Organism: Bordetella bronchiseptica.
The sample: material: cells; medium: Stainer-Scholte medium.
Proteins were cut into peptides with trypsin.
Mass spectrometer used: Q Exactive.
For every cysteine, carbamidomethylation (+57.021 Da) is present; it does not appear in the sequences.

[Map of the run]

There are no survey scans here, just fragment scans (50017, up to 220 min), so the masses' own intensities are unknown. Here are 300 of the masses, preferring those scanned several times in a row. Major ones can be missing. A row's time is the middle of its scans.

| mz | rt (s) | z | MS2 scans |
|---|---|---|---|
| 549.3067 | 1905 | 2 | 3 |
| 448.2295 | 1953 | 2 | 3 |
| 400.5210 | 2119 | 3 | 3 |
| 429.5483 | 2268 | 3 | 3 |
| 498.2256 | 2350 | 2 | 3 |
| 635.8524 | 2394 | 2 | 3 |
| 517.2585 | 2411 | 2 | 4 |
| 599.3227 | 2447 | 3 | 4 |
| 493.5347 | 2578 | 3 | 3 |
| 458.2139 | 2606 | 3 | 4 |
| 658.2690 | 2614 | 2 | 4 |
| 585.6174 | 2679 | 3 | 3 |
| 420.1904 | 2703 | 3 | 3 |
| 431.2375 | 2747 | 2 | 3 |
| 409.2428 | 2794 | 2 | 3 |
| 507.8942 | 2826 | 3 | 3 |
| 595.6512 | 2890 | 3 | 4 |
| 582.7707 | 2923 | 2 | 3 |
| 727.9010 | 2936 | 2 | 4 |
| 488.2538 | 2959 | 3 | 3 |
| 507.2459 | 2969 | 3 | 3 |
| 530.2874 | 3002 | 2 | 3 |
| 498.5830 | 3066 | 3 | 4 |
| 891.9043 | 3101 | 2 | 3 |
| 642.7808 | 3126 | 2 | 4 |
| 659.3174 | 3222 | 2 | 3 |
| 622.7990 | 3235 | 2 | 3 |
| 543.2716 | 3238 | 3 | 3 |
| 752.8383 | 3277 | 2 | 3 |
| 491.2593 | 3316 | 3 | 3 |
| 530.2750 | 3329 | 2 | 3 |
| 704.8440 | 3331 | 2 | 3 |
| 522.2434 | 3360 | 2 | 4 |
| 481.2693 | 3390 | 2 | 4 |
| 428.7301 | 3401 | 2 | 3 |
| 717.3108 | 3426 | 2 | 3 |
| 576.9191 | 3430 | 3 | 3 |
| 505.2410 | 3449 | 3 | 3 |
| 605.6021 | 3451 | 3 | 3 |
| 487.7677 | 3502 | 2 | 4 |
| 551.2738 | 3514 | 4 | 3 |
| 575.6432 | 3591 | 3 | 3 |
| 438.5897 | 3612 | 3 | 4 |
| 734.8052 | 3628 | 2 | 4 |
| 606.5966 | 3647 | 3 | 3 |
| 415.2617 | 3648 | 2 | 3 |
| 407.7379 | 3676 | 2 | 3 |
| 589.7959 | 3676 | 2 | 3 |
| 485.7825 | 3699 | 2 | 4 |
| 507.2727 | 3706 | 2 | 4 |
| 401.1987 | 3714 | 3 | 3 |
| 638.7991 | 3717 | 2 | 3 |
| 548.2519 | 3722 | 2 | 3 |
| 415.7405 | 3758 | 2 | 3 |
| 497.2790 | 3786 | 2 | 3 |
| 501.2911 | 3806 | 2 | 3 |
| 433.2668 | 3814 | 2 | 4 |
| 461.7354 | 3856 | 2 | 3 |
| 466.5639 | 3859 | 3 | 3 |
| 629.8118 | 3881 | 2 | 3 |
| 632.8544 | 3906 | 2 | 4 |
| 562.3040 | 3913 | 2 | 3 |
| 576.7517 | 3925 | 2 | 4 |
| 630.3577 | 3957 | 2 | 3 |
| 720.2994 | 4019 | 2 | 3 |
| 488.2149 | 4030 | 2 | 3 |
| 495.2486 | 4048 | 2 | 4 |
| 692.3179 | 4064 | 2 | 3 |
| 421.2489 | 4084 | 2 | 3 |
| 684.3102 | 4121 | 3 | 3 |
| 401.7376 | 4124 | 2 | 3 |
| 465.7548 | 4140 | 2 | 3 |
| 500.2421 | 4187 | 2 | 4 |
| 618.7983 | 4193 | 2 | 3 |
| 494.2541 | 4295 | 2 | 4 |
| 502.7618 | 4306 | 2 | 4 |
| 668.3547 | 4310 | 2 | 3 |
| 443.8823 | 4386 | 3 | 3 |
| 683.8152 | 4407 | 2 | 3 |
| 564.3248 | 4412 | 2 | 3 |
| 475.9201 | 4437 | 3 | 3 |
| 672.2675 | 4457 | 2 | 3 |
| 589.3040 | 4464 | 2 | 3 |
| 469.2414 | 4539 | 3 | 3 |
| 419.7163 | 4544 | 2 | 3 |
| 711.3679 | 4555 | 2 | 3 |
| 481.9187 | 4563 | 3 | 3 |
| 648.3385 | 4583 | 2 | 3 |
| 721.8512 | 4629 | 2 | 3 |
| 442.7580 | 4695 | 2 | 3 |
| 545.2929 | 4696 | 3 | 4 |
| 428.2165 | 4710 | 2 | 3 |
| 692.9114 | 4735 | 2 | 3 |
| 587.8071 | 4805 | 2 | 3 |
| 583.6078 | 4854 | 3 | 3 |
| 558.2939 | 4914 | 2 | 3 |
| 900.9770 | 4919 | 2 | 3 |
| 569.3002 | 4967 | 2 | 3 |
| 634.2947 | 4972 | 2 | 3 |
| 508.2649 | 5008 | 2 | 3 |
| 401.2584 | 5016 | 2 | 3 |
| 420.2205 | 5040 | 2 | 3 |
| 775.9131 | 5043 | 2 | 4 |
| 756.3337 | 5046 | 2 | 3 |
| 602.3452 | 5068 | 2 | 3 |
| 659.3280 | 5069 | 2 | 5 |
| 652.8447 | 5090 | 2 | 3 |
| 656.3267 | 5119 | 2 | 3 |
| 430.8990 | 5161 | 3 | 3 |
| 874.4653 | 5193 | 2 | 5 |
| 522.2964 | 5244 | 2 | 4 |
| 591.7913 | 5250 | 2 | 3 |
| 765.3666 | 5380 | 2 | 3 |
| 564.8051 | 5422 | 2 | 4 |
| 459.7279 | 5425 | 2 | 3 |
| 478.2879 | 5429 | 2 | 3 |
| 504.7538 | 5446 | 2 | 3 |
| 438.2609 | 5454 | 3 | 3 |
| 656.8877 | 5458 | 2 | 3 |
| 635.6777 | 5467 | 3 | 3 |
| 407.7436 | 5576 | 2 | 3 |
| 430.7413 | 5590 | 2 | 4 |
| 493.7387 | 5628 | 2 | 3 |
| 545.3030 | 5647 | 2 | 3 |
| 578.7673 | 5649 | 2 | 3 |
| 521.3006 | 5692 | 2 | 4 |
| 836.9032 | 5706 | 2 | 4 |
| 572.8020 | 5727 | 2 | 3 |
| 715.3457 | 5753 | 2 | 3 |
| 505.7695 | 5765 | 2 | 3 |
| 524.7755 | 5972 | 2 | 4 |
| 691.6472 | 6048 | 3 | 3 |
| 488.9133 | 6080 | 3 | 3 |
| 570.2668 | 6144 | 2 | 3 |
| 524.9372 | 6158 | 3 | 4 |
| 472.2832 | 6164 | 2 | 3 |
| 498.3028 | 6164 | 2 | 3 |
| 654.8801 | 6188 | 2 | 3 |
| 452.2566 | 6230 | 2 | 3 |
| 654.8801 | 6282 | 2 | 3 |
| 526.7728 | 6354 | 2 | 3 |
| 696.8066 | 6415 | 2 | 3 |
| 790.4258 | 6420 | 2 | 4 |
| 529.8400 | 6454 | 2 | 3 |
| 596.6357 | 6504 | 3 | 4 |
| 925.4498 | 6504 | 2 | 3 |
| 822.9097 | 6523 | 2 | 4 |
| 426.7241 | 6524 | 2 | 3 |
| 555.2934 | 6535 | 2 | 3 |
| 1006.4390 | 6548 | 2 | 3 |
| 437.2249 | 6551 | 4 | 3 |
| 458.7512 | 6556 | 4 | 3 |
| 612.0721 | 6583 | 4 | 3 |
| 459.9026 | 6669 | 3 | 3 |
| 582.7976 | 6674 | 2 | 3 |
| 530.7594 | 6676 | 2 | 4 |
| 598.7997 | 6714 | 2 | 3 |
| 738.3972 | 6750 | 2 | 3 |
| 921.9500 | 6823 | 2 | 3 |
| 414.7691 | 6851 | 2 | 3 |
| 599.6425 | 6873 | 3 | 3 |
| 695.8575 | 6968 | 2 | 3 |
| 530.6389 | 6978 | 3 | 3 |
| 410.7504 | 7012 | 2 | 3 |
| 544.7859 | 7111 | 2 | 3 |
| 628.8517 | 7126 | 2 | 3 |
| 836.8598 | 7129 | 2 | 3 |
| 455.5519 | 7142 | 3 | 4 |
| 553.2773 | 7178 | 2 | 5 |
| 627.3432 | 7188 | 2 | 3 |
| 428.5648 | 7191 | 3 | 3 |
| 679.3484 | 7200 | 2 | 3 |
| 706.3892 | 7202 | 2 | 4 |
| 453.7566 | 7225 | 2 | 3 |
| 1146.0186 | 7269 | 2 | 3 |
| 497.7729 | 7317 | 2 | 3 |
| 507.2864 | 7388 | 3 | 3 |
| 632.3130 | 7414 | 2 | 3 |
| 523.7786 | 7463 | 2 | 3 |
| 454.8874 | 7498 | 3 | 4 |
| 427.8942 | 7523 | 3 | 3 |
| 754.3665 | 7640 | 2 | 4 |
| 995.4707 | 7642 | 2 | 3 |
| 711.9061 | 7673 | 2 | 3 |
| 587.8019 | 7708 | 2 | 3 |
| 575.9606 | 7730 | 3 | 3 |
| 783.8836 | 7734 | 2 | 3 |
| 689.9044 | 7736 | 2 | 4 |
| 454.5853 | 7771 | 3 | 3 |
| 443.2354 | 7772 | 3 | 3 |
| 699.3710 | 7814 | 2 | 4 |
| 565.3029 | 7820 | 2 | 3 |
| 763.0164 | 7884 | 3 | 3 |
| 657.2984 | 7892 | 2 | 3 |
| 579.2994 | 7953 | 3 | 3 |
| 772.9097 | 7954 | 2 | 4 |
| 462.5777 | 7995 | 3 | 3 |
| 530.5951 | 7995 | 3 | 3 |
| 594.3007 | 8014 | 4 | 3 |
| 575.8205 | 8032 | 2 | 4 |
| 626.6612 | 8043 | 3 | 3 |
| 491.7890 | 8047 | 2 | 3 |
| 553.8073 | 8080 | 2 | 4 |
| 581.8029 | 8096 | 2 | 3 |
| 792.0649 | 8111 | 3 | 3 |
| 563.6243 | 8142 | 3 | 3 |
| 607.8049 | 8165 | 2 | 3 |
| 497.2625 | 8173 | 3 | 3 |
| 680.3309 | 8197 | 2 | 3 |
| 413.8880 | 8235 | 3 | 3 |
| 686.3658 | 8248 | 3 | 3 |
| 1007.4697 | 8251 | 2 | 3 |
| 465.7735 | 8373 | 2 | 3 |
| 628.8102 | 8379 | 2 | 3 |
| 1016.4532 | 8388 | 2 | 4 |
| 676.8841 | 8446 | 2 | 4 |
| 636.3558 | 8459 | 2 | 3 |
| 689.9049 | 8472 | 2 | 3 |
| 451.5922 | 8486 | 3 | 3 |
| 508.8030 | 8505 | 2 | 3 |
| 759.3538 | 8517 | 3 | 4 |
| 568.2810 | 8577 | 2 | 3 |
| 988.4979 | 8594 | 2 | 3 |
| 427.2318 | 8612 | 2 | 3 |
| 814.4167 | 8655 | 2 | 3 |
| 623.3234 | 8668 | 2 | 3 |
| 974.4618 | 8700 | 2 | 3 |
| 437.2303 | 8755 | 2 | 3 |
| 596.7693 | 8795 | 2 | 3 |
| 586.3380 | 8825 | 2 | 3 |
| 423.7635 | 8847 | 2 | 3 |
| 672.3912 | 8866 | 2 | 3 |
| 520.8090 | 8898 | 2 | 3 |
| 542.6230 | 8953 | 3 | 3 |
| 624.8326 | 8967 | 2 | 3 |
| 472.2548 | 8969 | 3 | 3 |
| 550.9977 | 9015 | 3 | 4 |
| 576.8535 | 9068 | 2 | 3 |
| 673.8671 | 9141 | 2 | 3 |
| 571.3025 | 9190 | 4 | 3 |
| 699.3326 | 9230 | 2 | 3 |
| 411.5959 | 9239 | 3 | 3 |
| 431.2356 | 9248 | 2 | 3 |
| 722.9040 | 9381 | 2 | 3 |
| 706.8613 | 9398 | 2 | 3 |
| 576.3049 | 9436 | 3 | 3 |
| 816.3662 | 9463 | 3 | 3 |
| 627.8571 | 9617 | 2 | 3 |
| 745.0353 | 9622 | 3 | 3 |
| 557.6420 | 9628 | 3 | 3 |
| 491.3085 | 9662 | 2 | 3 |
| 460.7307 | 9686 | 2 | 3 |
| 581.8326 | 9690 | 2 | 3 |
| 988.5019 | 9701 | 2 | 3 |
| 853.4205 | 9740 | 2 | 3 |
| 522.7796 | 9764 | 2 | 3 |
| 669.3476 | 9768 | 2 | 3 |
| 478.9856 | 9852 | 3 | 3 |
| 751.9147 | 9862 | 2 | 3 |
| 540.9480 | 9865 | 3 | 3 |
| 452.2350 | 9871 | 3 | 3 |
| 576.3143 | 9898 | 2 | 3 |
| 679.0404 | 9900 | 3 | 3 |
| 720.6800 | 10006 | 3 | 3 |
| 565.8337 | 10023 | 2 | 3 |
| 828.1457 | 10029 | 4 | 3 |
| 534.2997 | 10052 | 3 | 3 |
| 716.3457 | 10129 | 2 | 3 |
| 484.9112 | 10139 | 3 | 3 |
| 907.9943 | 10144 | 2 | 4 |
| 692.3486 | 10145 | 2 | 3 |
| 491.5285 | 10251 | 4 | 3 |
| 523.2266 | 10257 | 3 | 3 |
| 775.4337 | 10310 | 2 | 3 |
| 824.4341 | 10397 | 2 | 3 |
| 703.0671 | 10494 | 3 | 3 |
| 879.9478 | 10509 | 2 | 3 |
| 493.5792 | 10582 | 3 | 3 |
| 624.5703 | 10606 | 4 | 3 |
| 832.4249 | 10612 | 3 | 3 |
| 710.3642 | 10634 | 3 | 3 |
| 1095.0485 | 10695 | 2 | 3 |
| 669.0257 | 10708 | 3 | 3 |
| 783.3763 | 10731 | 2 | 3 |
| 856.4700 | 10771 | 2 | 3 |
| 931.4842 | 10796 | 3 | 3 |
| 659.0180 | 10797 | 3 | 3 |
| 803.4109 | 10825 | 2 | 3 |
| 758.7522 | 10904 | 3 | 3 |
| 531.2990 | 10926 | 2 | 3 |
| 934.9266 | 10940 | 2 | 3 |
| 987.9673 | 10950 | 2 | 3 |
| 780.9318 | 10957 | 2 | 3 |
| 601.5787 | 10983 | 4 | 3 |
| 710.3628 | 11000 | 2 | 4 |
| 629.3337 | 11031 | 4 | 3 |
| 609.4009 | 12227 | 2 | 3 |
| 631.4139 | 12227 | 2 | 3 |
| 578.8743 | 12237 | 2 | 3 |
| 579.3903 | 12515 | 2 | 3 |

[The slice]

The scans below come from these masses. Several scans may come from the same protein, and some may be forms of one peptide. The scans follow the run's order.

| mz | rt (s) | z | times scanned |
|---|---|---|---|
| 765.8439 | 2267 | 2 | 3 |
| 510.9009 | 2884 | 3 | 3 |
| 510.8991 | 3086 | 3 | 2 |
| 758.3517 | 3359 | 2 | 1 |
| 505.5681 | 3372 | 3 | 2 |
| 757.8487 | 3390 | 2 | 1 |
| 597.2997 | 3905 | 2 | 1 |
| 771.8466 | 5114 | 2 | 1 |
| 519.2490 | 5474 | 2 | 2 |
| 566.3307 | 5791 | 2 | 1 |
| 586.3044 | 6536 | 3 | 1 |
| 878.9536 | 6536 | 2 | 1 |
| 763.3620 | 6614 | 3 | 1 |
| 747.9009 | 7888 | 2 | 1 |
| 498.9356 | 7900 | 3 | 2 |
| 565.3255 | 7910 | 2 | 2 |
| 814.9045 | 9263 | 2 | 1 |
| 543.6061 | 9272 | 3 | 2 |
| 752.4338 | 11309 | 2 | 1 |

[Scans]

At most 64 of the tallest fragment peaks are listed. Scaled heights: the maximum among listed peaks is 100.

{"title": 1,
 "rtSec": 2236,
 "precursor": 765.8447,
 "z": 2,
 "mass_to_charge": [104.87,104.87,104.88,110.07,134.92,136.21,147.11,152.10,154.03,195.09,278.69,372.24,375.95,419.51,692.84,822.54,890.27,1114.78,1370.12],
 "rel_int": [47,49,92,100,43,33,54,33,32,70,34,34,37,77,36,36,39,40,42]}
First choice: HGM(ox)ATLDAQDEAQK (tentative, 60%) or anything else (tentative, 40%)
Annotation: 110.07 (imm. H); 147.11 (y1); 195.09 (b2)

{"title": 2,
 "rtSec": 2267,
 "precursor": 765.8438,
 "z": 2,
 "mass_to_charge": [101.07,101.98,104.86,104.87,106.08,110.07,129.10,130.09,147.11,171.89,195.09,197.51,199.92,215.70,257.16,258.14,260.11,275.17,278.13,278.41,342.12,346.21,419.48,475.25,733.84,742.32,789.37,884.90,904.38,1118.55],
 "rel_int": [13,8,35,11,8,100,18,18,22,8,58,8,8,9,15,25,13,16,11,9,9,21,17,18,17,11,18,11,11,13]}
First choice: HGM(ox)ATLDAQDEAQK (confident, 99%)
Annotation: 101.07 (imm. Q); 110.07 (imm. H); 129.10 (y1-H2O); 130.09 (y1-NH3); 147.11 (y1); 195.09 (b2); 257.16 (y2-H2O); 258.14 (y2-NH3); 275.17 (y2); 278.13 (b3-CH4SO); 342.12 (b3); 346.21 (y3); 475.25 (y4); 733.84 (prec-CH4SO++); 742.32 (b7); 789.37 (y7)

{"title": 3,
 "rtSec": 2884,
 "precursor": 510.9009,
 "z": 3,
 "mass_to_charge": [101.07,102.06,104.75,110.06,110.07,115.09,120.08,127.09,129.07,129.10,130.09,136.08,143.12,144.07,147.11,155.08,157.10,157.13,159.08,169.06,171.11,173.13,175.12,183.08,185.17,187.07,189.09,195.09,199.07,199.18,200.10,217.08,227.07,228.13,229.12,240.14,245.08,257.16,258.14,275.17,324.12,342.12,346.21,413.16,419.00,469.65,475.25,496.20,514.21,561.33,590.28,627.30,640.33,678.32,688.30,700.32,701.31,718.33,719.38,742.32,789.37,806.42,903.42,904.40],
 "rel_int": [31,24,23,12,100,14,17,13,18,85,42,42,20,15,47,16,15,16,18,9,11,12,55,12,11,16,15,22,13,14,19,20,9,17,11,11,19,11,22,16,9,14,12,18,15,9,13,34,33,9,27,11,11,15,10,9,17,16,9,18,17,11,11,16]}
The same neutral mass as scan 2, in a different charge state, but 10 min later. The peaks in common include that scan's b2, b3, b7, y1, y2, y3, y4 and y7.
First choice: HGM(ox)ATLDAQDEAQK (confident, 99%)
Annotation: 101.07 (imm. Q); 102.06 (imm. E); 110.07 (imm. H); 129.10 (y1-H2O); 130.09 (y1-NH3); 147.11 (y1); 159.08 (int. DA-CO); 187.07 (int. DA); 195.09 (b2); 200.10 (int. AQ); 217.08 (int. DE-CO); 227.07 (int. DE-H2O); 229.12 (int. LD); 245.08 (int. DE); 257.16 (y2-H2O); 258.14 (y2-NH3); 275.17 (y2); 324.12 (b3-H2O); 342.12 (b3); 346.21 (y3); 413.16 (b4); 475.25 (y4); 496.20 (b5-H2O); 514.21 (b5); 590.28 (y5); 627.30 (b6); 678.32 (b7-CH4SO); 700.32 (y6-H2O); 701.31 (y6-NH3); 718.33 (y6); 742.32 (b7); 789.37 (y7); 904.40 (y8)

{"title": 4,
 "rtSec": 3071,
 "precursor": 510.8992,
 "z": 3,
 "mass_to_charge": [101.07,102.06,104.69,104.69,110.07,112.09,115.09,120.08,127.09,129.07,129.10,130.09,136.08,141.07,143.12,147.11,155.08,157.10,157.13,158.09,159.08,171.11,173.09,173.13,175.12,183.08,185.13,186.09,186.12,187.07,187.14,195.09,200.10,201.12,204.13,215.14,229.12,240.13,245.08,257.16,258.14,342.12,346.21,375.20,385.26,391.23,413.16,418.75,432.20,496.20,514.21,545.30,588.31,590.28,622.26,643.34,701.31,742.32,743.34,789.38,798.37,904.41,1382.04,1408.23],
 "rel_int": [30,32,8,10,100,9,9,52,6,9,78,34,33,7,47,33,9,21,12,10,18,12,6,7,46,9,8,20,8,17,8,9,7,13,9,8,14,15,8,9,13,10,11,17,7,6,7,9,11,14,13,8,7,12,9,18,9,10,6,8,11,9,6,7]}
The same neutral mass as scan 2, in a different charge state, but 13 min later. Recurring here: scan 2's b2, b3, b7, y1, y3 and y7.
First choice: HGM(ox)ATLDAQDEAQK (confident, 99%)
Annotation: 101.07 (imm. Q); 102.06 (imm. E); 110.07 (imm. H); 129.10 (y1-H2O); 130.09 (y1-NH3); 147.11 (y1); 195.09 (b2); 257.16 (y2-H2O); 258.14 (y2-NH3); 342.12 (b3); 346.21 (y3); 413.16 (b4); 496.20 (b5-H2O); 514.21 (b5); 590.28 (y5); 701.31 (y6-NH3); 742.32 (b7); 789.38 (y7); 904.41 (y8)

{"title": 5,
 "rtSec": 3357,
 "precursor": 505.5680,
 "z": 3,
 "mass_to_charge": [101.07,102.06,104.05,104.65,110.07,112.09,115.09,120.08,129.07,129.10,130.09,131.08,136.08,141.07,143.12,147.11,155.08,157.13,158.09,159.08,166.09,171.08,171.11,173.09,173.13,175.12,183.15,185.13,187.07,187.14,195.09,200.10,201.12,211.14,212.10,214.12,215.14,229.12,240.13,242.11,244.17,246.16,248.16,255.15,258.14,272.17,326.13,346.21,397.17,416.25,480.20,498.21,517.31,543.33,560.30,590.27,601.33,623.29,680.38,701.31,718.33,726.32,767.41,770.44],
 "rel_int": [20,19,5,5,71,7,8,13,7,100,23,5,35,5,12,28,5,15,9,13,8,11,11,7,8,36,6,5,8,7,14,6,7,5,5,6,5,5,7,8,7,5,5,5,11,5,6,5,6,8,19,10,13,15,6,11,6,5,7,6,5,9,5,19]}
Relative to scan 2, the neutral mass is about 15.99 Da lighter. Shared peaks include scan 2's b2, y1 and y3. Moved by the same mass: that scan's b3 to 326.13, b7 to 726.32.
First choice: HGMATLDAQDEAQK (confident, 99%)
Annotation: 101.07 (imm. Q); 102.06 (imm. E); 104.05 (imm. M); 110.07 (imm. H); 129.10 (y1-H2O); 130.09 (y1-NH3); 147.11 (y1); 195.09 (b2); 258.14 (y2-NH3); 326.13 (b3); 346.21 (y3); 397.17 (b4); 480.20 (b5-H2O); 498.21 (b5); 590.27 (y5); 701.31 (y6-NH3); 718.33 (y6); 726.32 (b7)

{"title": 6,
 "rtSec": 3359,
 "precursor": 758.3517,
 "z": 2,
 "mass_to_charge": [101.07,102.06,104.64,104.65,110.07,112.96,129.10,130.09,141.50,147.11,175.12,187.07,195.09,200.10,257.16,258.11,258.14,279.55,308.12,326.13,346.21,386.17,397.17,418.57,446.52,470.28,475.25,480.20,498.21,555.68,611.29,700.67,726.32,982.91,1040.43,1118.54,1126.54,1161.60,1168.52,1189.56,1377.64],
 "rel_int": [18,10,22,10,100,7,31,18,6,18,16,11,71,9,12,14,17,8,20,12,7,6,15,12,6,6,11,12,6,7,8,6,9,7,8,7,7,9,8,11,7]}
First choice: HGMATLDAQDEAQK picked at isotope +1 (confident, 99%)
Annotation: 101.07 (imm. Q); 102.06 (imm. E); 110.07 (imm. H); 129.10 (y1-H2O); 130.09 (y1-NH3); 147.11 (y1); 187.07 (int. DA); 195.09 (b2); 200.10 (int. AQ); 257.16 (y2-H2O); 258.14 (y2-NH3); 308.12 (b3-H2O); 326.13 (b3); 346.21 (y3); 397.17 (b4); 475.25 (y4); 480.20 (b5-H2O); 498.21 (b5); 611.29 (b6); 726.32 (b7); 1118.54 (y10); 1189.56 (y11); 1377.64 (y13)

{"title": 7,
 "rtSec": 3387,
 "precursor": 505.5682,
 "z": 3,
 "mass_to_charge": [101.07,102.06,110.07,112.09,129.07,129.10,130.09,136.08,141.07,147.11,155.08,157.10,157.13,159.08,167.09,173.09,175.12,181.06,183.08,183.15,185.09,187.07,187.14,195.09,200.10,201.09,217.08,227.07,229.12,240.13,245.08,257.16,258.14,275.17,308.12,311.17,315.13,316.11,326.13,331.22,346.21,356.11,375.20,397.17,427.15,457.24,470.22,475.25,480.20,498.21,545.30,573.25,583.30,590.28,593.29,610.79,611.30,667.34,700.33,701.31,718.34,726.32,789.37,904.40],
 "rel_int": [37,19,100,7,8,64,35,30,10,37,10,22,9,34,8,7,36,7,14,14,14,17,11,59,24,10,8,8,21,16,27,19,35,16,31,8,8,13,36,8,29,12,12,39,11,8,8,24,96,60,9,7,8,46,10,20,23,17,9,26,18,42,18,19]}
The same precursor as scan 5. Recurring here: scan 5's b3, b4, b5, b7, y1, y3, y5 and y6.
First choice: HGMATLDAQDEAQK (confident, 99%)
Annotation: 101.07 (imm. Q); 102.06 (imm. E); 110.07 (imm. H); 129.10 (y1-H2O); 130.09 (y1-NH3); 147.11 (y1); 155.08 (int. AT-H2O); 159.08 (int. DA-CO); 167.09 (a2); 173.09 (int. AT); 183.08 (int. EA-H2O); 187.07 (int. DA); 195.09 (b2); 200.10 (int. AQ); 201.09 (int. EA); 217.08 (int. DE-CO); 227.07 (int. DE-H2O); 229.12 (int. LD); 245.08 (int. DE); 257.16 (y2-H2O); 258.14 (y2-NH3); 275.17 (y2); 308.12 (b3-H2O); 315.13 (int. DAQ); 316.11 (int. DEA); 326.13 (b3); 346.21 (y3); 397.17 (b4); 457.24 (y4-H2O); 470.22 (a5); 475.25 (y4); 480.20 (b5-H2O); 498.21 (b5); 573.25 (y5-NH3); 583.30 (a6); 590.28 (y5); 593.29 (b6-H2O); 611.30 (b6); 700.33 (y6-H2O); 701.31 (y6-NH3); 718.34 (y6); 726.32 (b7); 789.37 (y7); 904.40 (y8)

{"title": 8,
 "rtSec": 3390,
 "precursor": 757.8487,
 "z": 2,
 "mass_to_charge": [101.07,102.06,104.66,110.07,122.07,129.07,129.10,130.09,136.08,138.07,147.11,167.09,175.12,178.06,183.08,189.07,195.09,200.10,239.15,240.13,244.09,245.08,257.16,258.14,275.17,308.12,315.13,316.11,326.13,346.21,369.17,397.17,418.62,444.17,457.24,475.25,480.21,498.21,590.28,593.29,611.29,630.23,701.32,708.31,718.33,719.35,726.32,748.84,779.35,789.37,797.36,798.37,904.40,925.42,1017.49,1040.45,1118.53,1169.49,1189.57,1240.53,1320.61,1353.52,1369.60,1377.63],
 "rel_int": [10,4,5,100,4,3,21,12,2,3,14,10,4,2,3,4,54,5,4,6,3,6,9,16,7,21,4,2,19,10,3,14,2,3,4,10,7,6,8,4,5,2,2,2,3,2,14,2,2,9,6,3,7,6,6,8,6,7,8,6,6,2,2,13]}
The same neutral mass as scan 7, in a different charge state and at about the same time. Recurring here: that scan's y1, y2, y3, y4, y5, y6, y7 and y8.
First choice: HGMATLDAQDEAQK (confident, 99%)
Annotation: 101.07 (imm. Q); 102.06 (imm. E); 110.07 (imm. H); 129.10 (y1-H2O); 130.09 (y1-NH3); 147.11 (y1); 167.09 (a2); 189.07 (int. GM); 195.09 (b2); 200.10 (int. AQ); 244.09 (int. QD); 245.08 (int. DE); 257.16 (y2-H2O); 258.14 (y2-NH3); 275.17 (y2); 308.12 (b3-H2O); 315.13 (int. DAQ); 316.11 (int. DEA); 326.13 (b3); 346.21 (y3); 369.17 (a4); 397.17 (b4); 444.17 (int. AQDE); 457.24 (y4-H2O); 475.25 (y4); 480.21 (b5-H2O); 498.21 (b5); 590.28 (y5); 593.29 (b6-H2O); 611.29 (b6); 701.32 (y6-NH3); 708.31 (b7-H2O); 718.33 (y6); 726.32 (b7); 748.84 (prec-H2O++); 779.35 (b8-H2O); 789.37 (y7); 797.36 (b8); 904.40 (y8); 925.42 (b9); 1017.49 (y9); 1040.45 (b10); 1118.53 (y10); 1169.49 (b11); 1189.57 (y11); 1240.53 (b12); 1320.61 (y12); 1377.63 (y13)

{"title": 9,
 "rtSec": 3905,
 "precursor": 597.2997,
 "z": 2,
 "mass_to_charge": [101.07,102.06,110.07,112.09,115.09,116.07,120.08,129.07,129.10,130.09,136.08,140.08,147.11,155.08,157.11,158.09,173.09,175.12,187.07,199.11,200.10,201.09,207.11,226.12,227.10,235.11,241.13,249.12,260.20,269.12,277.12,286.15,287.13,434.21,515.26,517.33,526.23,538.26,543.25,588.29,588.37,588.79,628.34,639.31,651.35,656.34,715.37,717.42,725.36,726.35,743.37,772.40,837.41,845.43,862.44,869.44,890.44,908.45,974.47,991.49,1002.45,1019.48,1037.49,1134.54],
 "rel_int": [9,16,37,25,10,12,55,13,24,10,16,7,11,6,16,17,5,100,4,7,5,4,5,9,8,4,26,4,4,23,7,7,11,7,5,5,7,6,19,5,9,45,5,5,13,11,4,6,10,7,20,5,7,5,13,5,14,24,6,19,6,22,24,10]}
First choice: REAGELSFER (confident, 99%)
Annotation: 101.07 (int. AG-CO); 102.06 (imm. E); 112.09 (imm. R-NH3); 120.08 (imm. F); 129.07 (int. AG); 157.11 (y1-H2O); 158.09 (y1-NH3); 173.09 (int. EA-CO); 175.12 (y1); 187.07 (int. GE); 201.09 (int. EA); 207.11 (int. SF-CO); 235.11 (int. SF); 249.12 (int. FE-CO); 269.12 (b2-NH3); 277.12 (int. FE); 286.15 (b2); 287.13 (y2-NH3); 434.21 (y3-NH3); 515.26 (a5); 526.23 (b5-NH3); 538.26 (y4); 543.25 (b5); 588.29 (prec-H2O++); 588.79 (prec-NH3++); 628.34 (a6); 639.31 (b6-NH3); 651.35 (y5); 656.34 (b6); 715.37 (a7); 725.36 (b7-H2O); 726.35 (b7-NH3); 743.37 (b7); 837.41 (y7); 862.44 (a8); 890.44 (b8); 908.45 (y8); 991.49 (a9); 1002.45 (b9-NH3); 1019.48 (b9); 1037.49 (y9)

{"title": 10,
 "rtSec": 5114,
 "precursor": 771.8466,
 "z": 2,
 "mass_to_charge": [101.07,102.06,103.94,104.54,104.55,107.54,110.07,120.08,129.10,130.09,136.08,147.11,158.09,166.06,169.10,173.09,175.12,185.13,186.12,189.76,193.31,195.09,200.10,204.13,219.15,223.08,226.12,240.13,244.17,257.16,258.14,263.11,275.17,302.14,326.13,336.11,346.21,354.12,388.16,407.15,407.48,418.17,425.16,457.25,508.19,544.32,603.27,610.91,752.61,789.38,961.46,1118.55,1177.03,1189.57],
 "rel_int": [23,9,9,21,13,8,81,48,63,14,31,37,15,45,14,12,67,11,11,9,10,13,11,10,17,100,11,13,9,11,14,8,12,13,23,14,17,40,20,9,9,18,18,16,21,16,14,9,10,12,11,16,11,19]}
Relative to scan 8, this peptide measures about 28.00 Da heavier. Shared peaks include scan 8's y1, y2, y3, y7 and y11. Shifted by that mass: scan 8's b2 to 223.08, b3 to 354.12, b4 to 425.16.
First choice: (fo)-HGMATLDAQDEAQK (fairly confident, 90%)
Annotation: 101.07 (imm. Q); 102.06 (imm. E); 110.07 (imm. H); 129.10 (y1-H2O); 130.09 (y1-NH3); 147.11 (y1); 166.06 (b1); 173.09 (int. AT); 195.09 (a2); 200.10 (int. AQ); 223.08 (b2); 257.16 (y2-H2O); 258.14 (y2-NH3); 275.17 (y2); 326.13 (a3); 336.11 (b3-H2O); 346.21 (y3); 354.12 (b3); 407.15 (b4-H2O); 425.16 (b4); 508.19 (b5-H2O); 789.38 (y7); 1189.57 (y11)

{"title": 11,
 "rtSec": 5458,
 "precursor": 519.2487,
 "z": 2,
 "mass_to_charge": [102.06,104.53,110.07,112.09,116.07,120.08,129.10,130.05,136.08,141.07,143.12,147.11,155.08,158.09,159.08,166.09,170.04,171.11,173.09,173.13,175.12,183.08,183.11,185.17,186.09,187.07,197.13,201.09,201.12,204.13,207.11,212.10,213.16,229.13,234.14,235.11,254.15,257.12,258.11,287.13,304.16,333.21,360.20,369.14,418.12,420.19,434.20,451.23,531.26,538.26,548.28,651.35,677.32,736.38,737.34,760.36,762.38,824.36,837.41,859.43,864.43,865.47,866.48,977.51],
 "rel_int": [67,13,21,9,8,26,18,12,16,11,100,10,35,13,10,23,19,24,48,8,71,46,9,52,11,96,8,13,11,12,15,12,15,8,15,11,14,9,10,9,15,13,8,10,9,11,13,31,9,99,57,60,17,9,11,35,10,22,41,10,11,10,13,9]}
Against scan 9, the neutral mass is about 156.10 Da lighter. Shared peaks include that scan's y1, y4, y5 and y7.
First choice: EAGELSFER (confident, 99%)
Annotation: 102.06 (a1); 112.09 (imm. R-NH3); 120.08 (imm. F); 158.09 (y1-NH3); 173.09 (a2); 175.12 (y1); 183.08 (b2-H2O); 201.09 (b2); 258.11 (b3); 287.13 (y2-NH3); 304.16 (y2); 369.14 (b4-H2O); 434.20 (y3-NH3); 451.23 (y3); 538.26 (y4); 651.35 (y5); 762.38 (y6-H2O); 837.41 (y7)

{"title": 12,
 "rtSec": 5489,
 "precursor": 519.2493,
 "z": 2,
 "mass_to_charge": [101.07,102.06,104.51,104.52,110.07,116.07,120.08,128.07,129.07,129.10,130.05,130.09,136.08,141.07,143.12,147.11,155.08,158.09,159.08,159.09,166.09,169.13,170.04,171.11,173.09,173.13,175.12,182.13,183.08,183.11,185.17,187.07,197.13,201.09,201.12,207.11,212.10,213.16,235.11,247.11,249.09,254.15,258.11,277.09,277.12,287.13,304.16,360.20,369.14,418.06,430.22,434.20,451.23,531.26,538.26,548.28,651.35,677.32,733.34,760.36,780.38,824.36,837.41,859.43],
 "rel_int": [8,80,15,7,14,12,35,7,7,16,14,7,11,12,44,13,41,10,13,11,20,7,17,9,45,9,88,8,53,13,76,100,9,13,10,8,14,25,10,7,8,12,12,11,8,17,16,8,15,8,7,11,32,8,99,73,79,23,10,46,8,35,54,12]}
The same precursor as scan 11. Shared peaks include scan 11's b2, b3, y1, y2, y3, y4, y5 and y7.
First choice: EAGELSFER (confident, 99%)
Annotation: 101.07 (int. AG-CO); 102.06 (a1); 120.08 (imm. F); 129.07 (int. AG); 158.09 (y1-NH3); 159.08 (int. GE-CO); 173.09 (a2); 173.13 (int. LS-CO); 175.12 (y1); 183.08 (b2-H2O); 183.11 (int. LS-H2O); 187.07 (int. GE); 201.09 (b2); 201.12 (int. LS); 207.11 (int. SF-CO); 235.11 (int. SF); 258.11 (b3); 277.12 (int. FE); 287.13 (y2-NH3); 304.16 (y2); 369.14 (b4-H2O); 434.20 (y3-NH3); 451.23 (y3); 538.26 (y4); 651.35 (y5); 780.38 (y6); 837.41 (y7)
Probable co-eluting peptide: IVM(ox)EPFER [z=2] - 213.16 (b2); 360.20 (b3); 548.28 (y4); 677.32 (y5); 824.36 (y6)

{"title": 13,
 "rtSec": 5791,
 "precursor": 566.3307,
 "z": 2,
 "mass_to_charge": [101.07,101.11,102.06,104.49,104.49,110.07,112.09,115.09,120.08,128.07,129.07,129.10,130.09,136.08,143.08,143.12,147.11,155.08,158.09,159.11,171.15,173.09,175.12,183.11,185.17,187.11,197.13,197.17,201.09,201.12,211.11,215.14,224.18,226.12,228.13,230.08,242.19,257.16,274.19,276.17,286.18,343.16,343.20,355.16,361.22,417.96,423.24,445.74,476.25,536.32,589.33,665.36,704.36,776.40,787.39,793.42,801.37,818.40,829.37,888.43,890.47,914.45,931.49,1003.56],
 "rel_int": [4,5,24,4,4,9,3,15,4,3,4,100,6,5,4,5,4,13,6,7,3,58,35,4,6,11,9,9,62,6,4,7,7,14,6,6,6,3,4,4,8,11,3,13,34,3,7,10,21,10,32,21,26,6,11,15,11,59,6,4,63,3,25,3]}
First choice: KLPQEIFTR (confident, 99%)
Annotation: 101.07 (imm. Q); 101.11 (a1); 102.06 (imm. E); 112.09 (imm. R-NH3); 120.08 (imm. F); 158.09 (y1-NH3); 175.12 (y1); 224.18 (b2-H2O); 242.19 (b2); 276.17 (y2); 355.16 (int. PQE); 423.24 (y3); 445.74 (y7++); 536.32 (y4); 665.36 (y5); 776.40 (y6-NH3); 793.42 (y6); 890.47 (y7); 1003.56 (y8)
Probable co-eluting peptide: AEINDLDSVR [z=2] - 201.09 (b2); 274.19 (y2); 361.22 (y3); 476.25 (y4); 589.33 (y5); 704.36 (y6); 818.40 (y7); 931.49 (y8)

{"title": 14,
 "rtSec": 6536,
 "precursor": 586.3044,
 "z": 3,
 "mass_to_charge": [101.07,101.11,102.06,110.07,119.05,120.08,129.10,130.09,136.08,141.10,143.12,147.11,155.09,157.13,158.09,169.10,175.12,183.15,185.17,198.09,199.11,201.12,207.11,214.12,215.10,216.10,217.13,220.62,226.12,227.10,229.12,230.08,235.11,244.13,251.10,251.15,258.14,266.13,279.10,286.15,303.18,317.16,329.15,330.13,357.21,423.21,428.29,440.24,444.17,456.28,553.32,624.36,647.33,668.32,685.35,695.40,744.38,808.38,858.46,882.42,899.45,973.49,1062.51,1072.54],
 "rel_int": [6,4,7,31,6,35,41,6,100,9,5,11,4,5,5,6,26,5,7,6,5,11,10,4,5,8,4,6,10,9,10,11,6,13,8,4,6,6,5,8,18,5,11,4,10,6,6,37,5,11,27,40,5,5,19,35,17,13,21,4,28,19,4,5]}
First choice: KDLVNDVDYAALHQR (confident, 99%)
Annotation: 101.07 (imm. Q); 101.11 (a1); 110.07 (imm. H); 136.08 (imm. Y); 158.09 (y1-NH3); 175.12 (y1); 201.12 (int. DL-CO); 207.11 (int. YA-CO); 214.12 (int. VN); 215.10 (int. DV); 220.62 (y3++); 226.12 (b2-H2O); 227.10 (b2-NH3); 229.12 (int. DL); 230.08 (int. ND); 235.11 (int. YA); 244.13 (b2); 251.10 (int. DY-CO); 251.15 (int. LH); 266.13 (int. HQ); 279.10 (int. DY); 286.15 (y2-NH3); 303.18 (y2); 329.15 (int. VND); 330.13 (int. DVD); 357.21 (b3); 423.21 (y3-NH3); 428.29 (a4); 440.24 (y3); 444.17 (int. NDVD); 456.28 (b4); 553.32 (y4); 624.36 (y5); 668.32 (b6-NH3); 685.35 (b6); 695.40 (y6); 858.46 (y7); 882.42 (b8-NH3); 899.45 (b8); 973.49 (y8); 1062.51 (b9)

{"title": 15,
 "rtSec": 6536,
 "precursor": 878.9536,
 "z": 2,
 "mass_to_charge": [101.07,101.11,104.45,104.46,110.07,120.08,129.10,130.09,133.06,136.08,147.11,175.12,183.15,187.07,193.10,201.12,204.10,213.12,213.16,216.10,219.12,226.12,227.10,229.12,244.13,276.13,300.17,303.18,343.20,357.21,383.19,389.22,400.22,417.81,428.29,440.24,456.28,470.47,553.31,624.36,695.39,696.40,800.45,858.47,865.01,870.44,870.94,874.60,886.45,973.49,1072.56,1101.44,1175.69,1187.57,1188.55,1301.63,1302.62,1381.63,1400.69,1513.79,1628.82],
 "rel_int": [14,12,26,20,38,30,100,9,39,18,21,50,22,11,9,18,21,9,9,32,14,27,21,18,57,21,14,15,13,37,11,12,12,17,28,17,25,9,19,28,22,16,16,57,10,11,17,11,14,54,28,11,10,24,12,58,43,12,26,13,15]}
Same neutral mass as scan 14, in a different charge state and at about the same time. The peaks in common include scan 14's y1, y2, y3, y4, y5, y6, y7 and y8.
First choice: KDLVNDVDYAALHQR (confident, 99%)
Annotation: 101.07 (imm. Q); 101.11 (a1); 110.07 (imm. H); 136.08 (imm. Y); 175.12 (y1); 201.12 (int. DL-CO); 213.16 (int. LV); 226.12 (b2-H2O); 227.10 (b2-NH3); 229.12 (int. DL); 244.13 (b2); 303.18 (y2); 357.21 (b3); 428.29 (a4); 440.24 (y3); 456.28 (b4); 553.31 (y4); 624.36 (y5); 695.39 (y6); 858.47 (y7); 870.44 (prec-NH3++); 870.94 (prec-NH3++ 13C); 973.49 (y8); 1072.56 (y9); 1187.57 (y10); 1301.63 (y11); 1400.69 (y12); 1513.79 (y13); 1628.82 (y14)

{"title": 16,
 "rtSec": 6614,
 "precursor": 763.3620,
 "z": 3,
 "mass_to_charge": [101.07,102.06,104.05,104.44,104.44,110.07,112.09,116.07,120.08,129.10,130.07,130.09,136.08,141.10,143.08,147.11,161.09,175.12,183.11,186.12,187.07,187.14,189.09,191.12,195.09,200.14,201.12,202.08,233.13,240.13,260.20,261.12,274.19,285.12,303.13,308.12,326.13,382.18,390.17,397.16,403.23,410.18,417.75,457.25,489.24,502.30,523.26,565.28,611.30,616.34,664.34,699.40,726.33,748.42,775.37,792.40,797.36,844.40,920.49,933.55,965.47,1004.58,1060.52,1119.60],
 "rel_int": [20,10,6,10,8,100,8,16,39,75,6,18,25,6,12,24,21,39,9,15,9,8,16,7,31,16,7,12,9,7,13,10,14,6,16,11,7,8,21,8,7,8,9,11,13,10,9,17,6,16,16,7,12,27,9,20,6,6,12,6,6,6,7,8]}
Compared with scan 8, this peptide measures about 773.38 Da heavier. Recurring here: scan 8's b2, b3, b4, b6, b7 and b8. Moved by the same mass: that scan's y1 to 920.49 (y8 here), y3 to 1119.60 (y10 here).
First choice: HGMATLDAQDEAQKQVGFADR (confident, 99%)
Annotation: 101.07 (imm. Q); 102.06 (imm. E); 104.05 (imm. M); 110.07 (imm. H); 112.09 (imm. R-NH3); 120.08 (imm. F); 175.12 (y1); 195.09 (b2); 308.12 (b3-H2O); 326.13 (b3); 397.16 (b4); 565.28 (y5); 611.30 (b6); 664.34 (y6); 726.33 (b7); 775.37 (y7-NH3); 792.40 (y7); 797.36 (b8); 920.49 (y8); 1119.60 (y10)

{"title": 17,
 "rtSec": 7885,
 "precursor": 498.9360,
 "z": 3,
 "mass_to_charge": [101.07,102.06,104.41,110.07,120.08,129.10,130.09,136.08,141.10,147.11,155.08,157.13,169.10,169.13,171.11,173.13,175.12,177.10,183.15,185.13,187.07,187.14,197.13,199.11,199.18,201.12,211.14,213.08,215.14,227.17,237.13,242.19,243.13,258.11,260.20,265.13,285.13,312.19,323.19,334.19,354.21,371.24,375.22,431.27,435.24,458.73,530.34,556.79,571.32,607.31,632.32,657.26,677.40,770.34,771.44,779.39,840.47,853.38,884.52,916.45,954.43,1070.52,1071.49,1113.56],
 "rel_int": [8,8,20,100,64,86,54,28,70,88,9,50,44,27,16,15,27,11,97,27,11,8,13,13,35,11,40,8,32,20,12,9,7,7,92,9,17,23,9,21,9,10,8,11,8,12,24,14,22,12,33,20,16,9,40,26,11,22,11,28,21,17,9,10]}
First choice: APITPVHFGEADLK (confident, 99%)
Annotation: 102.06 (imm. E); 110.07 (imm. H); 120.08 (imm. F); 129.10 (y1-H2O); 130.09 (y1-NH3); 141.10 (a2); 147.11 (y1); 169.10 (b2); 242.19 (y2-H2O); 258.11 (int. GEA); 260.20 (y2); 312.19 (int. PIT); 334.19 (int. PVH); 375.22 (y3); 458.73 (y8++); 556.79 (y10++); 607.31 (y11++); 632.32 (y6); 779.39 (y7); 916.45 (y8)
Probable co-eluting peptide: IALEDDYFVQRK [z=3] - 185.13 (b2); 431.27 (y3); 530.34 (y4); 677.40 (y5); 840.47 (y6)

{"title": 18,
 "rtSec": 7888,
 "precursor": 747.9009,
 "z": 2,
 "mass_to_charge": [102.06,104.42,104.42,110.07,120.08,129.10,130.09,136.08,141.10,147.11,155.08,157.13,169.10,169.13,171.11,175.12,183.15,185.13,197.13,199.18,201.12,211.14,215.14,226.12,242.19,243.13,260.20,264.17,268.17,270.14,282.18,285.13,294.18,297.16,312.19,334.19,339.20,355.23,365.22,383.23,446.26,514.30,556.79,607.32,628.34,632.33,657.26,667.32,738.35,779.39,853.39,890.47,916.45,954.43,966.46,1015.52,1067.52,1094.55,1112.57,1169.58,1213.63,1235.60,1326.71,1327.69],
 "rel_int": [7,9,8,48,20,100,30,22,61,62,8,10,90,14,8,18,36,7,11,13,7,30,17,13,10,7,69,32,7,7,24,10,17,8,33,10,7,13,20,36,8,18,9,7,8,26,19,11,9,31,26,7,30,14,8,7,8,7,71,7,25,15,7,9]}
Same neutral mass as scan 17, at another charge and at about the same time. The peaks in common include scan 17's b2, y1, y2, y6, y7, y8, y10++ and y11++.
First choice: APITPVHFGEADLK (confident, 99%)
Annotation: 102.06 (imm. E); 110.07 (imm. H); 120.08 (imm. F); 129.10 (y1-H2O); 130.09 (y1-NH3); 141.10 (a2); 147.11 (y1); 169.10 (b2); 169.13 (int. PV-CO); 183.15 (int. PI-CO); 197.13 (int. PV); 211.14 (int. PI); 215.14 (int. IT); 242.19 (y2-H2O); 260.20 (y2); 264.17 (b3-H2O); 282.18 (b3); 285.13 (int. HF); 294.18 (int. PIT-H2O); 312.19 (int. PIT); 334.19 (int. PVH); 355.23 (a4); 365.22 (b4-H2O); 383.23 (b4); 446.26 (y4); 556.79 (y10++); 607.32 (y11++); 632.33 (y6); 667.32 (int. PVHFGE); 779.39 (y7); 916.45 (y8); 1015.52 (y9); 1094.55 (y10-H2O); 1112.57 (y10); 1213.63 (y11); 1235.60 (b12); 1326.71 (y12)

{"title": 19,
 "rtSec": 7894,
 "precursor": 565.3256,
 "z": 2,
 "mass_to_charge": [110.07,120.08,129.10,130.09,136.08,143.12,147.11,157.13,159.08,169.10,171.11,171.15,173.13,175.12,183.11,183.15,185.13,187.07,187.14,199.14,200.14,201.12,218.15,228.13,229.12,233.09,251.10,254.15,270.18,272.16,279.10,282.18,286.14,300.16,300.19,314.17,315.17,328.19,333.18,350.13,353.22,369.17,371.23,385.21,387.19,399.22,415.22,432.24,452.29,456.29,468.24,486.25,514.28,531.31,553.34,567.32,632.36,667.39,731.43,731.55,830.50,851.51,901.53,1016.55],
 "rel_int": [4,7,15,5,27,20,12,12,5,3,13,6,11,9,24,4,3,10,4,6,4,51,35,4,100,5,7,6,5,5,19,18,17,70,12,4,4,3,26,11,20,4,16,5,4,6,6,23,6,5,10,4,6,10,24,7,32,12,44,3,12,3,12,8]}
First choice: LDAVVTVVDAK (confident, 99%)
Annotation: 129.10 (y1-H2O); 130.09 (y1-NH3); 143.12 (int. AV-CO); 147.11 (y1); 159.08 (int. DA-CO); 171.11 (int. AV); 171.15 (int. VV-CO); 187.07 (int. DA); 199.14 (int. VV); 200.14 (y2-H2O); 201.12 (a2); 218.15 (y2); 229.12 (b2); 270.18 (int. AVV); 272.16 (a3); 282.18 (int. VVT-H2O); 286.14 (int. DAV); 300.16 (b3); 300.19 (int. VVT); 314.17 (int. VVD); 315.17 (y3-H2O); 333.18 (y3); 371.23 (a4); 385.21 (int. DAVV); 399.22 (b4); 415.22 (y4-NH3); 432.24 (y4); 514.28 (y5-NH3); 531.31 (y5); 632.36 (y6); 731.43 (y7); 830.50 (y8); 901.53 (y9); 1016.55 (y10)

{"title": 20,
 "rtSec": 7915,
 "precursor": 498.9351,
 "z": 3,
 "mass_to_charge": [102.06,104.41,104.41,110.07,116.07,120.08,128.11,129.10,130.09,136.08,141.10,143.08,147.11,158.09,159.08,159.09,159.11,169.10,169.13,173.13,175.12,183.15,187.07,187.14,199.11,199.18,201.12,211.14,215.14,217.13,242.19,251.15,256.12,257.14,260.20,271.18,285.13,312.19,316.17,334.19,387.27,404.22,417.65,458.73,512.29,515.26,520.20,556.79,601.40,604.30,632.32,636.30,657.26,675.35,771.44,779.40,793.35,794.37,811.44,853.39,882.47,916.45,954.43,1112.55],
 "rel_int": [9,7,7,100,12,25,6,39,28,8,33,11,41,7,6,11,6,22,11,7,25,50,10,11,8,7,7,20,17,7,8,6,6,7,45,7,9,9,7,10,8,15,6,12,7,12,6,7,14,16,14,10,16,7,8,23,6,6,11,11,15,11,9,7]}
Same precursor as scan 17. Recurring here: scan 17's b2, y1, y2, y6, y7, y8, y8++ and y10++.
First choice: APITPVHFGEADLK (confident, 99%)
Annotation: 102.06 (imm. E); 110.07 (imm. H); 120.08 (imm. F); 129.10 (y1-H2O); 130.09 (y1-NH3); 141.10 (a2); 147.11 (y1); 169.10 (b2); 242.19 (y2-H2O); 260.20 (y2); 312.19 (int. PIT); 334.19 (int. PVH); 458.73 (y8++); 556.79 (y10++); 632.32 (y6); 779.40 (y7); 916.45 (y8)

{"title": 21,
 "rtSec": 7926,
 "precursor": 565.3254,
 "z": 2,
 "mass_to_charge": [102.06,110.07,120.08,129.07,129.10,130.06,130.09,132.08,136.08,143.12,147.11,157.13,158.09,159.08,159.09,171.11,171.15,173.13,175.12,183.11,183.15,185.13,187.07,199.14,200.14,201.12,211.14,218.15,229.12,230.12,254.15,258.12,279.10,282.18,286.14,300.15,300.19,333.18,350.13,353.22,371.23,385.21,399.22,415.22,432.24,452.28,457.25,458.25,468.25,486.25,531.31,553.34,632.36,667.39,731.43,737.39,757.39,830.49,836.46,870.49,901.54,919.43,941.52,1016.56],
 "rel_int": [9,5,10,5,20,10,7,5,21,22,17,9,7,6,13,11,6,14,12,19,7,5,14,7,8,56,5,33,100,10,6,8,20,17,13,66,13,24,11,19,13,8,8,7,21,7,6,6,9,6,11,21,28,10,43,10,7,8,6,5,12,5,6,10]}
Same precursor as scan 19. Recurring here: scan 19's y3, y4, y5, y6, y7, y8, y9 and y10.
First choice: LDAVVTVVDAK (confident, 99%)
Annotation: 129.10 (y1-H2O); 130.09 (y1-NH3); 143.12 (int. AV-CO); 147.11 (y1); 159.08 (int. DA-CO); 171.11 (int. AV); 171.15 (int. VV-CO); 187.07 (int. DA); 199.14 (int. VV); 200.14 (y2-H2O); 201.12 (a2); 218.15 (y2); 229.12 (b2); 230.12 (b2 13C); 282.18 (int. VVT-H2O); 286.14 (int. DAV); 300.15 (b3); 300.19 (int. VVT); 333.18 (y3); 371.23 (a4); 385.21 (int. DAVV); 399.22 (b4); 415.22 (y4-NH3); 432.24 (y4); 531.31 (y5); 632.36 (y6); 731.43 (y7); 830.49 (y8); 901.54 (y9); 1016.56 (y10)

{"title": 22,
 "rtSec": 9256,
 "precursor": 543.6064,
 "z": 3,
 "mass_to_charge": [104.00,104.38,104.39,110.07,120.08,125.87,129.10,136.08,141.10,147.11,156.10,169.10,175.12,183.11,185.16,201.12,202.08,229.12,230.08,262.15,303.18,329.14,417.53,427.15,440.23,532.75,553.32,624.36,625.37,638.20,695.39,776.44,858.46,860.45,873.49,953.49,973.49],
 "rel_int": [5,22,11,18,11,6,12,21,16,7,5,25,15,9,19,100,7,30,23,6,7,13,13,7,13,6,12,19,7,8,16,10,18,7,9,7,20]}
Relative to scan 14, this peptide measures about 128.09 Da lighter. The peaks in common include scan 14's y1, y2, y3, y4, y5, y6, y7 and y8. Shifted by that mass: scan 14's b3 to 229.12 (b2 here).
First choice: DLVNDVDYAALHQR (confident, 99%)
Annotation: 110.07 (imm. H); 136.08 (imm. Y); 175.12 (y1); 201.12 (a2); 202.08 (int. ND-CO); 229.12 (b2); 230.08 (int. ND); 303.18 (y2); 329.14 (int. VND); 440.23 (y3); 553.32 (y4); 624.36 (y5); 695.39 (y6); 858.46 (y7); 973.49 (y8)

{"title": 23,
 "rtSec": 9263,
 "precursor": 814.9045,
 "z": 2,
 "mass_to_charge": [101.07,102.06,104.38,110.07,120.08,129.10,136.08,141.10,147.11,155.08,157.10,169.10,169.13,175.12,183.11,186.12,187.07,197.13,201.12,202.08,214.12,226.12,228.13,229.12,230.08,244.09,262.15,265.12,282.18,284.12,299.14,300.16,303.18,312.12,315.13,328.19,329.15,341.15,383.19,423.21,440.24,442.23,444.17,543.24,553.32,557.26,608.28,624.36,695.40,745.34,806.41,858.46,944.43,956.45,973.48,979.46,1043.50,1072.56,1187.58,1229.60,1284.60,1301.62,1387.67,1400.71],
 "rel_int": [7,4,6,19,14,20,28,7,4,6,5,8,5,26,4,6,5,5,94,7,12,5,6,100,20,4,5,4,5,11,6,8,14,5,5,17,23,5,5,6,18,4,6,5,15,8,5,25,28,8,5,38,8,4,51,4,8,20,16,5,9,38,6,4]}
The same neutral mass as scan 22, at another charge and at about the same time. Shared peaks include that scan's y1, y2, y3, y4, y5, y6, y7 and y8.
First choice: DLVNDVDYAALHQR (confident, 99%)
Annotation: 101.07 (imm. Q); 110.07 (imm. H); 136.08 (imm. Y); 175.12 (y1); 186.12 (int. VN-CO); 201.12 (a2); 202.08 (int. ND-CO); 214.12 (int. VN); 229.12 (b2); 230.08 (int. ND); 303.18 (y2); 328.19 (b3); 329.15 (int. VND); 423.21 (y3-NH3); 440.24 (y3); 442.23 (b4); 444.17 (int. NDVD); 553.32 (y4); 557.26 (b5); 624.36 (y5); 695.40 (y6); 858.46 (y7); 973.48 (y8); 1072.56 (y9); 1187.58 (y10); 1284.60 (y11-NH3); 1301.62 (y11); 1400.71 (y12)
Probable co-eluting peptide: IDAAGPADAGFAGTSVVQAHMTNSR [z=3] - 262.15 (y2); 300.16 (b3); 608.28 (y5); 745.34 (y6); 944.43 (y8); 1043.50 (y9); 1229.60 (y11); 1387.67 (y13)

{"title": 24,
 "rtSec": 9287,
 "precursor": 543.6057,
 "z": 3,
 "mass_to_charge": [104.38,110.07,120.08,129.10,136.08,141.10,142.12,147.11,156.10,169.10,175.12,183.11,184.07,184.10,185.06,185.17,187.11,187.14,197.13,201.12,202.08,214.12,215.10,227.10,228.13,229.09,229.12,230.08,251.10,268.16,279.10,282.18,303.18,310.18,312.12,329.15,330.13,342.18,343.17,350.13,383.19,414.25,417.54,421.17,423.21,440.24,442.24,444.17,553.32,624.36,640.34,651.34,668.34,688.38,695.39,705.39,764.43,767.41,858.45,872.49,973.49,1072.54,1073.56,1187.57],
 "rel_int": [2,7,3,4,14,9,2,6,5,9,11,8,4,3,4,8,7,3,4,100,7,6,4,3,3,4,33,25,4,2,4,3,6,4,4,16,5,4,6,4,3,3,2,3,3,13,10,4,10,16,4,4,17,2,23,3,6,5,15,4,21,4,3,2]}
The same neutral mass as scan 23, at another charge and at about the same time. The peaks in common include that scan's y3, y4, y5, y6, y7, y8, y9 and y10.
First choice: DLVNDVDYAALHQR (confident, 99%)
Annotation: 110.07 (imm. H); 136.08 (imm. Y); 175.12 (y1); 187.11 (int. DV-CO); 201.12 (a2); 202.08 (int. ND-CO); 214.12 (int. VN); 215.10 (int. DV); 229.12 (b2); 230.08 (int. ND); 251.10 (int. DY-CO); 279.10 (int. DY); 303.18 (y2); 310.18 (b3-H2O); 329.15 (int. VND); 330.13 (int. DVD); 350.13 (int. DYA); 421.17 (int. DYAA); 423.21 (y3-NH3); 440.24 (y3); 444.17 (int. NDVD); 553.32 (y4); 624.36 (y5); 695.39 (y6); 858.45 (y7); 973.49 (y8); 1072.54 (y9); 1187.57 (y10)
Probable co-eluting peptide: RGEVPEVVLNNLYK [z=3] - 147.11 (y1); 343.17 (b3); 442.24 (b4); 651.34 (y5); 668.34 (b6); 764.43 (y6); 767.41 (b7)

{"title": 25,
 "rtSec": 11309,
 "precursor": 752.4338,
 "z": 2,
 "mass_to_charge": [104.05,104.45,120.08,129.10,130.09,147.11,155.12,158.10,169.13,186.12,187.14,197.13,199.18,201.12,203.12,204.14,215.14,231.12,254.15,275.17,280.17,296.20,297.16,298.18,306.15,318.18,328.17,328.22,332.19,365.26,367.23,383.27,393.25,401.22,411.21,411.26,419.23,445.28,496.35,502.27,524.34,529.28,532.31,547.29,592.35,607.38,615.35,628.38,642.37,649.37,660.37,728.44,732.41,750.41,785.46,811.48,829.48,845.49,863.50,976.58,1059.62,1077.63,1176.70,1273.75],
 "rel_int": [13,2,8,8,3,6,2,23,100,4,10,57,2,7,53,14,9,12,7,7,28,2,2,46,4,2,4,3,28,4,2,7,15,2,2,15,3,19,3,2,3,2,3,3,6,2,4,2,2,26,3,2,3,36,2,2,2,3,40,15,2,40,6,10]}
First choice: MVPVTILTGFLGAGK (confident, 99%)
Annotation: 104.05 (imm. M); 120.08 (imm. F); 129.10 (y1-H2O); 130.09 (y1-NH3); 147.11 (y1); 169.13 (int. VP-CO); 186.12 (y2-H2O); 187.14 (int. TI-CO); 197.13 (int. VP); 201.12 (int. VT); 203.12 (a2); 204.14 (y2); 215.14 (int. TI); 231.12 (b2); 275.17 (y3); 280.17 (int. PVT-H2O); 296.20 (int. VPV); 298.18 (int. PVT); 306.15 (int. TGF); 318.18 (int. GFL); 328.17 (b3); 328.22 (int. TIL); 332.19 (y4); 411.26 (int. PVTI); 419.23 (int. LTGF); 445.28 (y5); 524.34 (int. PVTIL); 592.35 (y6); 628.38 (y13-H2O++); 649.37 (y7); 732.41 (y8-H2O); 750.41 (y8); 845.49 (y9-H2O); 863.50 (y9); 976.58 (y10); 1059.62 (y11-H2O); 1077.63 (y11); 1176.70 (y12); 1273.75 (y13)

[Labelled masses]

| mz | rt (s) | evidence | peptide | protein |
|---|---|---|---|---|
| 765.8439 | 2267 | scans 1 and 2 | HGM(ox)ATLDAQDEAQK | CobW C-terminal domain-containing protein (A0A0H3LGM7) |
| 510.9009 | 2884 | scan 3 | HGM(ox)ATLDAQDEAQK | CobW C-terminal domain-containing protein (A0A0H3LGM7) |
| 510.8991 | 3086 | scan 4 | HGM(ox)ATLDAQDEAQK | CobW C-terminal domain-containing protein (A0A0H3LGM7) |
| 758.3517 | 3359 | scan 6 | HGMATLDAQDEAQK picked at isotope +1 | CobW C-terminal domain-containing protein (A0A0H3LGM7) |
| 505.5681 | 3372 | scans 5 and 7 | HGMATLDAQDEAQK | CobW C-terminal domain-containing protein (A0A0H3LGM7) |
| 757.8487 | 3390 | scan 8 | HGMATLDAQDEAQK | CobW C-terminal domain-containing protein (A0A0H3LGM7) |
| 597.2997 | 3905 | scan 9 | REAGELSFER | CobW C-terminal domain-containing protein (A0A0H3LGM7) |
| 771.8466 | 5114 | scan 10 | (fo)-HGMATLDAQDEAQK | CobW C-terminal domain-containing protein (A0A0H3LGM7) |
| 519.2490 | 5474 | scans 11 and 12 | EAGELSFER | CobW C-terminal domain-containing protein (A0A0H3LGM7) |
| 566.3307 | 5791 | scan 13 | KLPQEIFTR | CobW C-terminal domain-containing protein (A0A0H3LGM7) |
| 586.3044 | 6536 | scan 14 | KDLVNDVDYAALHQR | CobW C-terminal domain-containing protein (A0A0H3LGM7) |
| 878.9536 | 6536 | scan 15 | KDLVNDVDYAALHQR | CobW C-terminal domain-containing protein (A0A0H3LGM7) |
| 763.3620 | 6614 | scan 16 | HGMATLDAQDEAQKQVGFADR | CobW C-terminal domain-containing protein (A0A0H3LGM7) |
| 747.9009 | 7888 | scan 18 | APITPVHFGEADLK | CobW C-terminal domain-containing protein (A0A0H3LGM7) |
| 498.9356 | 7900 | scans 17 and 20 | APITPVHFGEADLK | CobW C-terminal domain-containing protein (A0A0H3LGM7) |
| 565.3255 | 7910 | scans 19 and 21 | LDAVVTVVDAK | CobW C-terminal domain-containing protein (A0A0H3LGM7) |
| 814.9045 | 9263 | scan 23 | DLVNDVDYAALHQR | CobW C-terminal domain-containing protein (A0A0H3LGM7) |
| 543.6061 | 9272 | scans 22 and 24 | DLVNDVDYAALHQR | CobW C-terminal domain-containing protein (A0A0H3LGM7) |
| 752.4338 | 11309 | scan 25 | MVPVTILTGFLGAGK | CobW C-terminal domain-containing protein (A0A0H3LGM7) |

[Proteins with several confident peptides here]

- Scans 2, 3, 4, 5, 6, 7, 8, 9, 10, 11, 12, 13, 14, 15, 16, 17, 18, 19, 20, 21, 22, 23, 24 and 25: 10 peptides of CobW C-terminal domain-containing protein (BB0181, A0A0H3LGM7). These scans cover residues 10-24, 92-101, 131-162, 168-182, 190-203 and 353-361 of its 369 residues. Scan 1 may belong here too.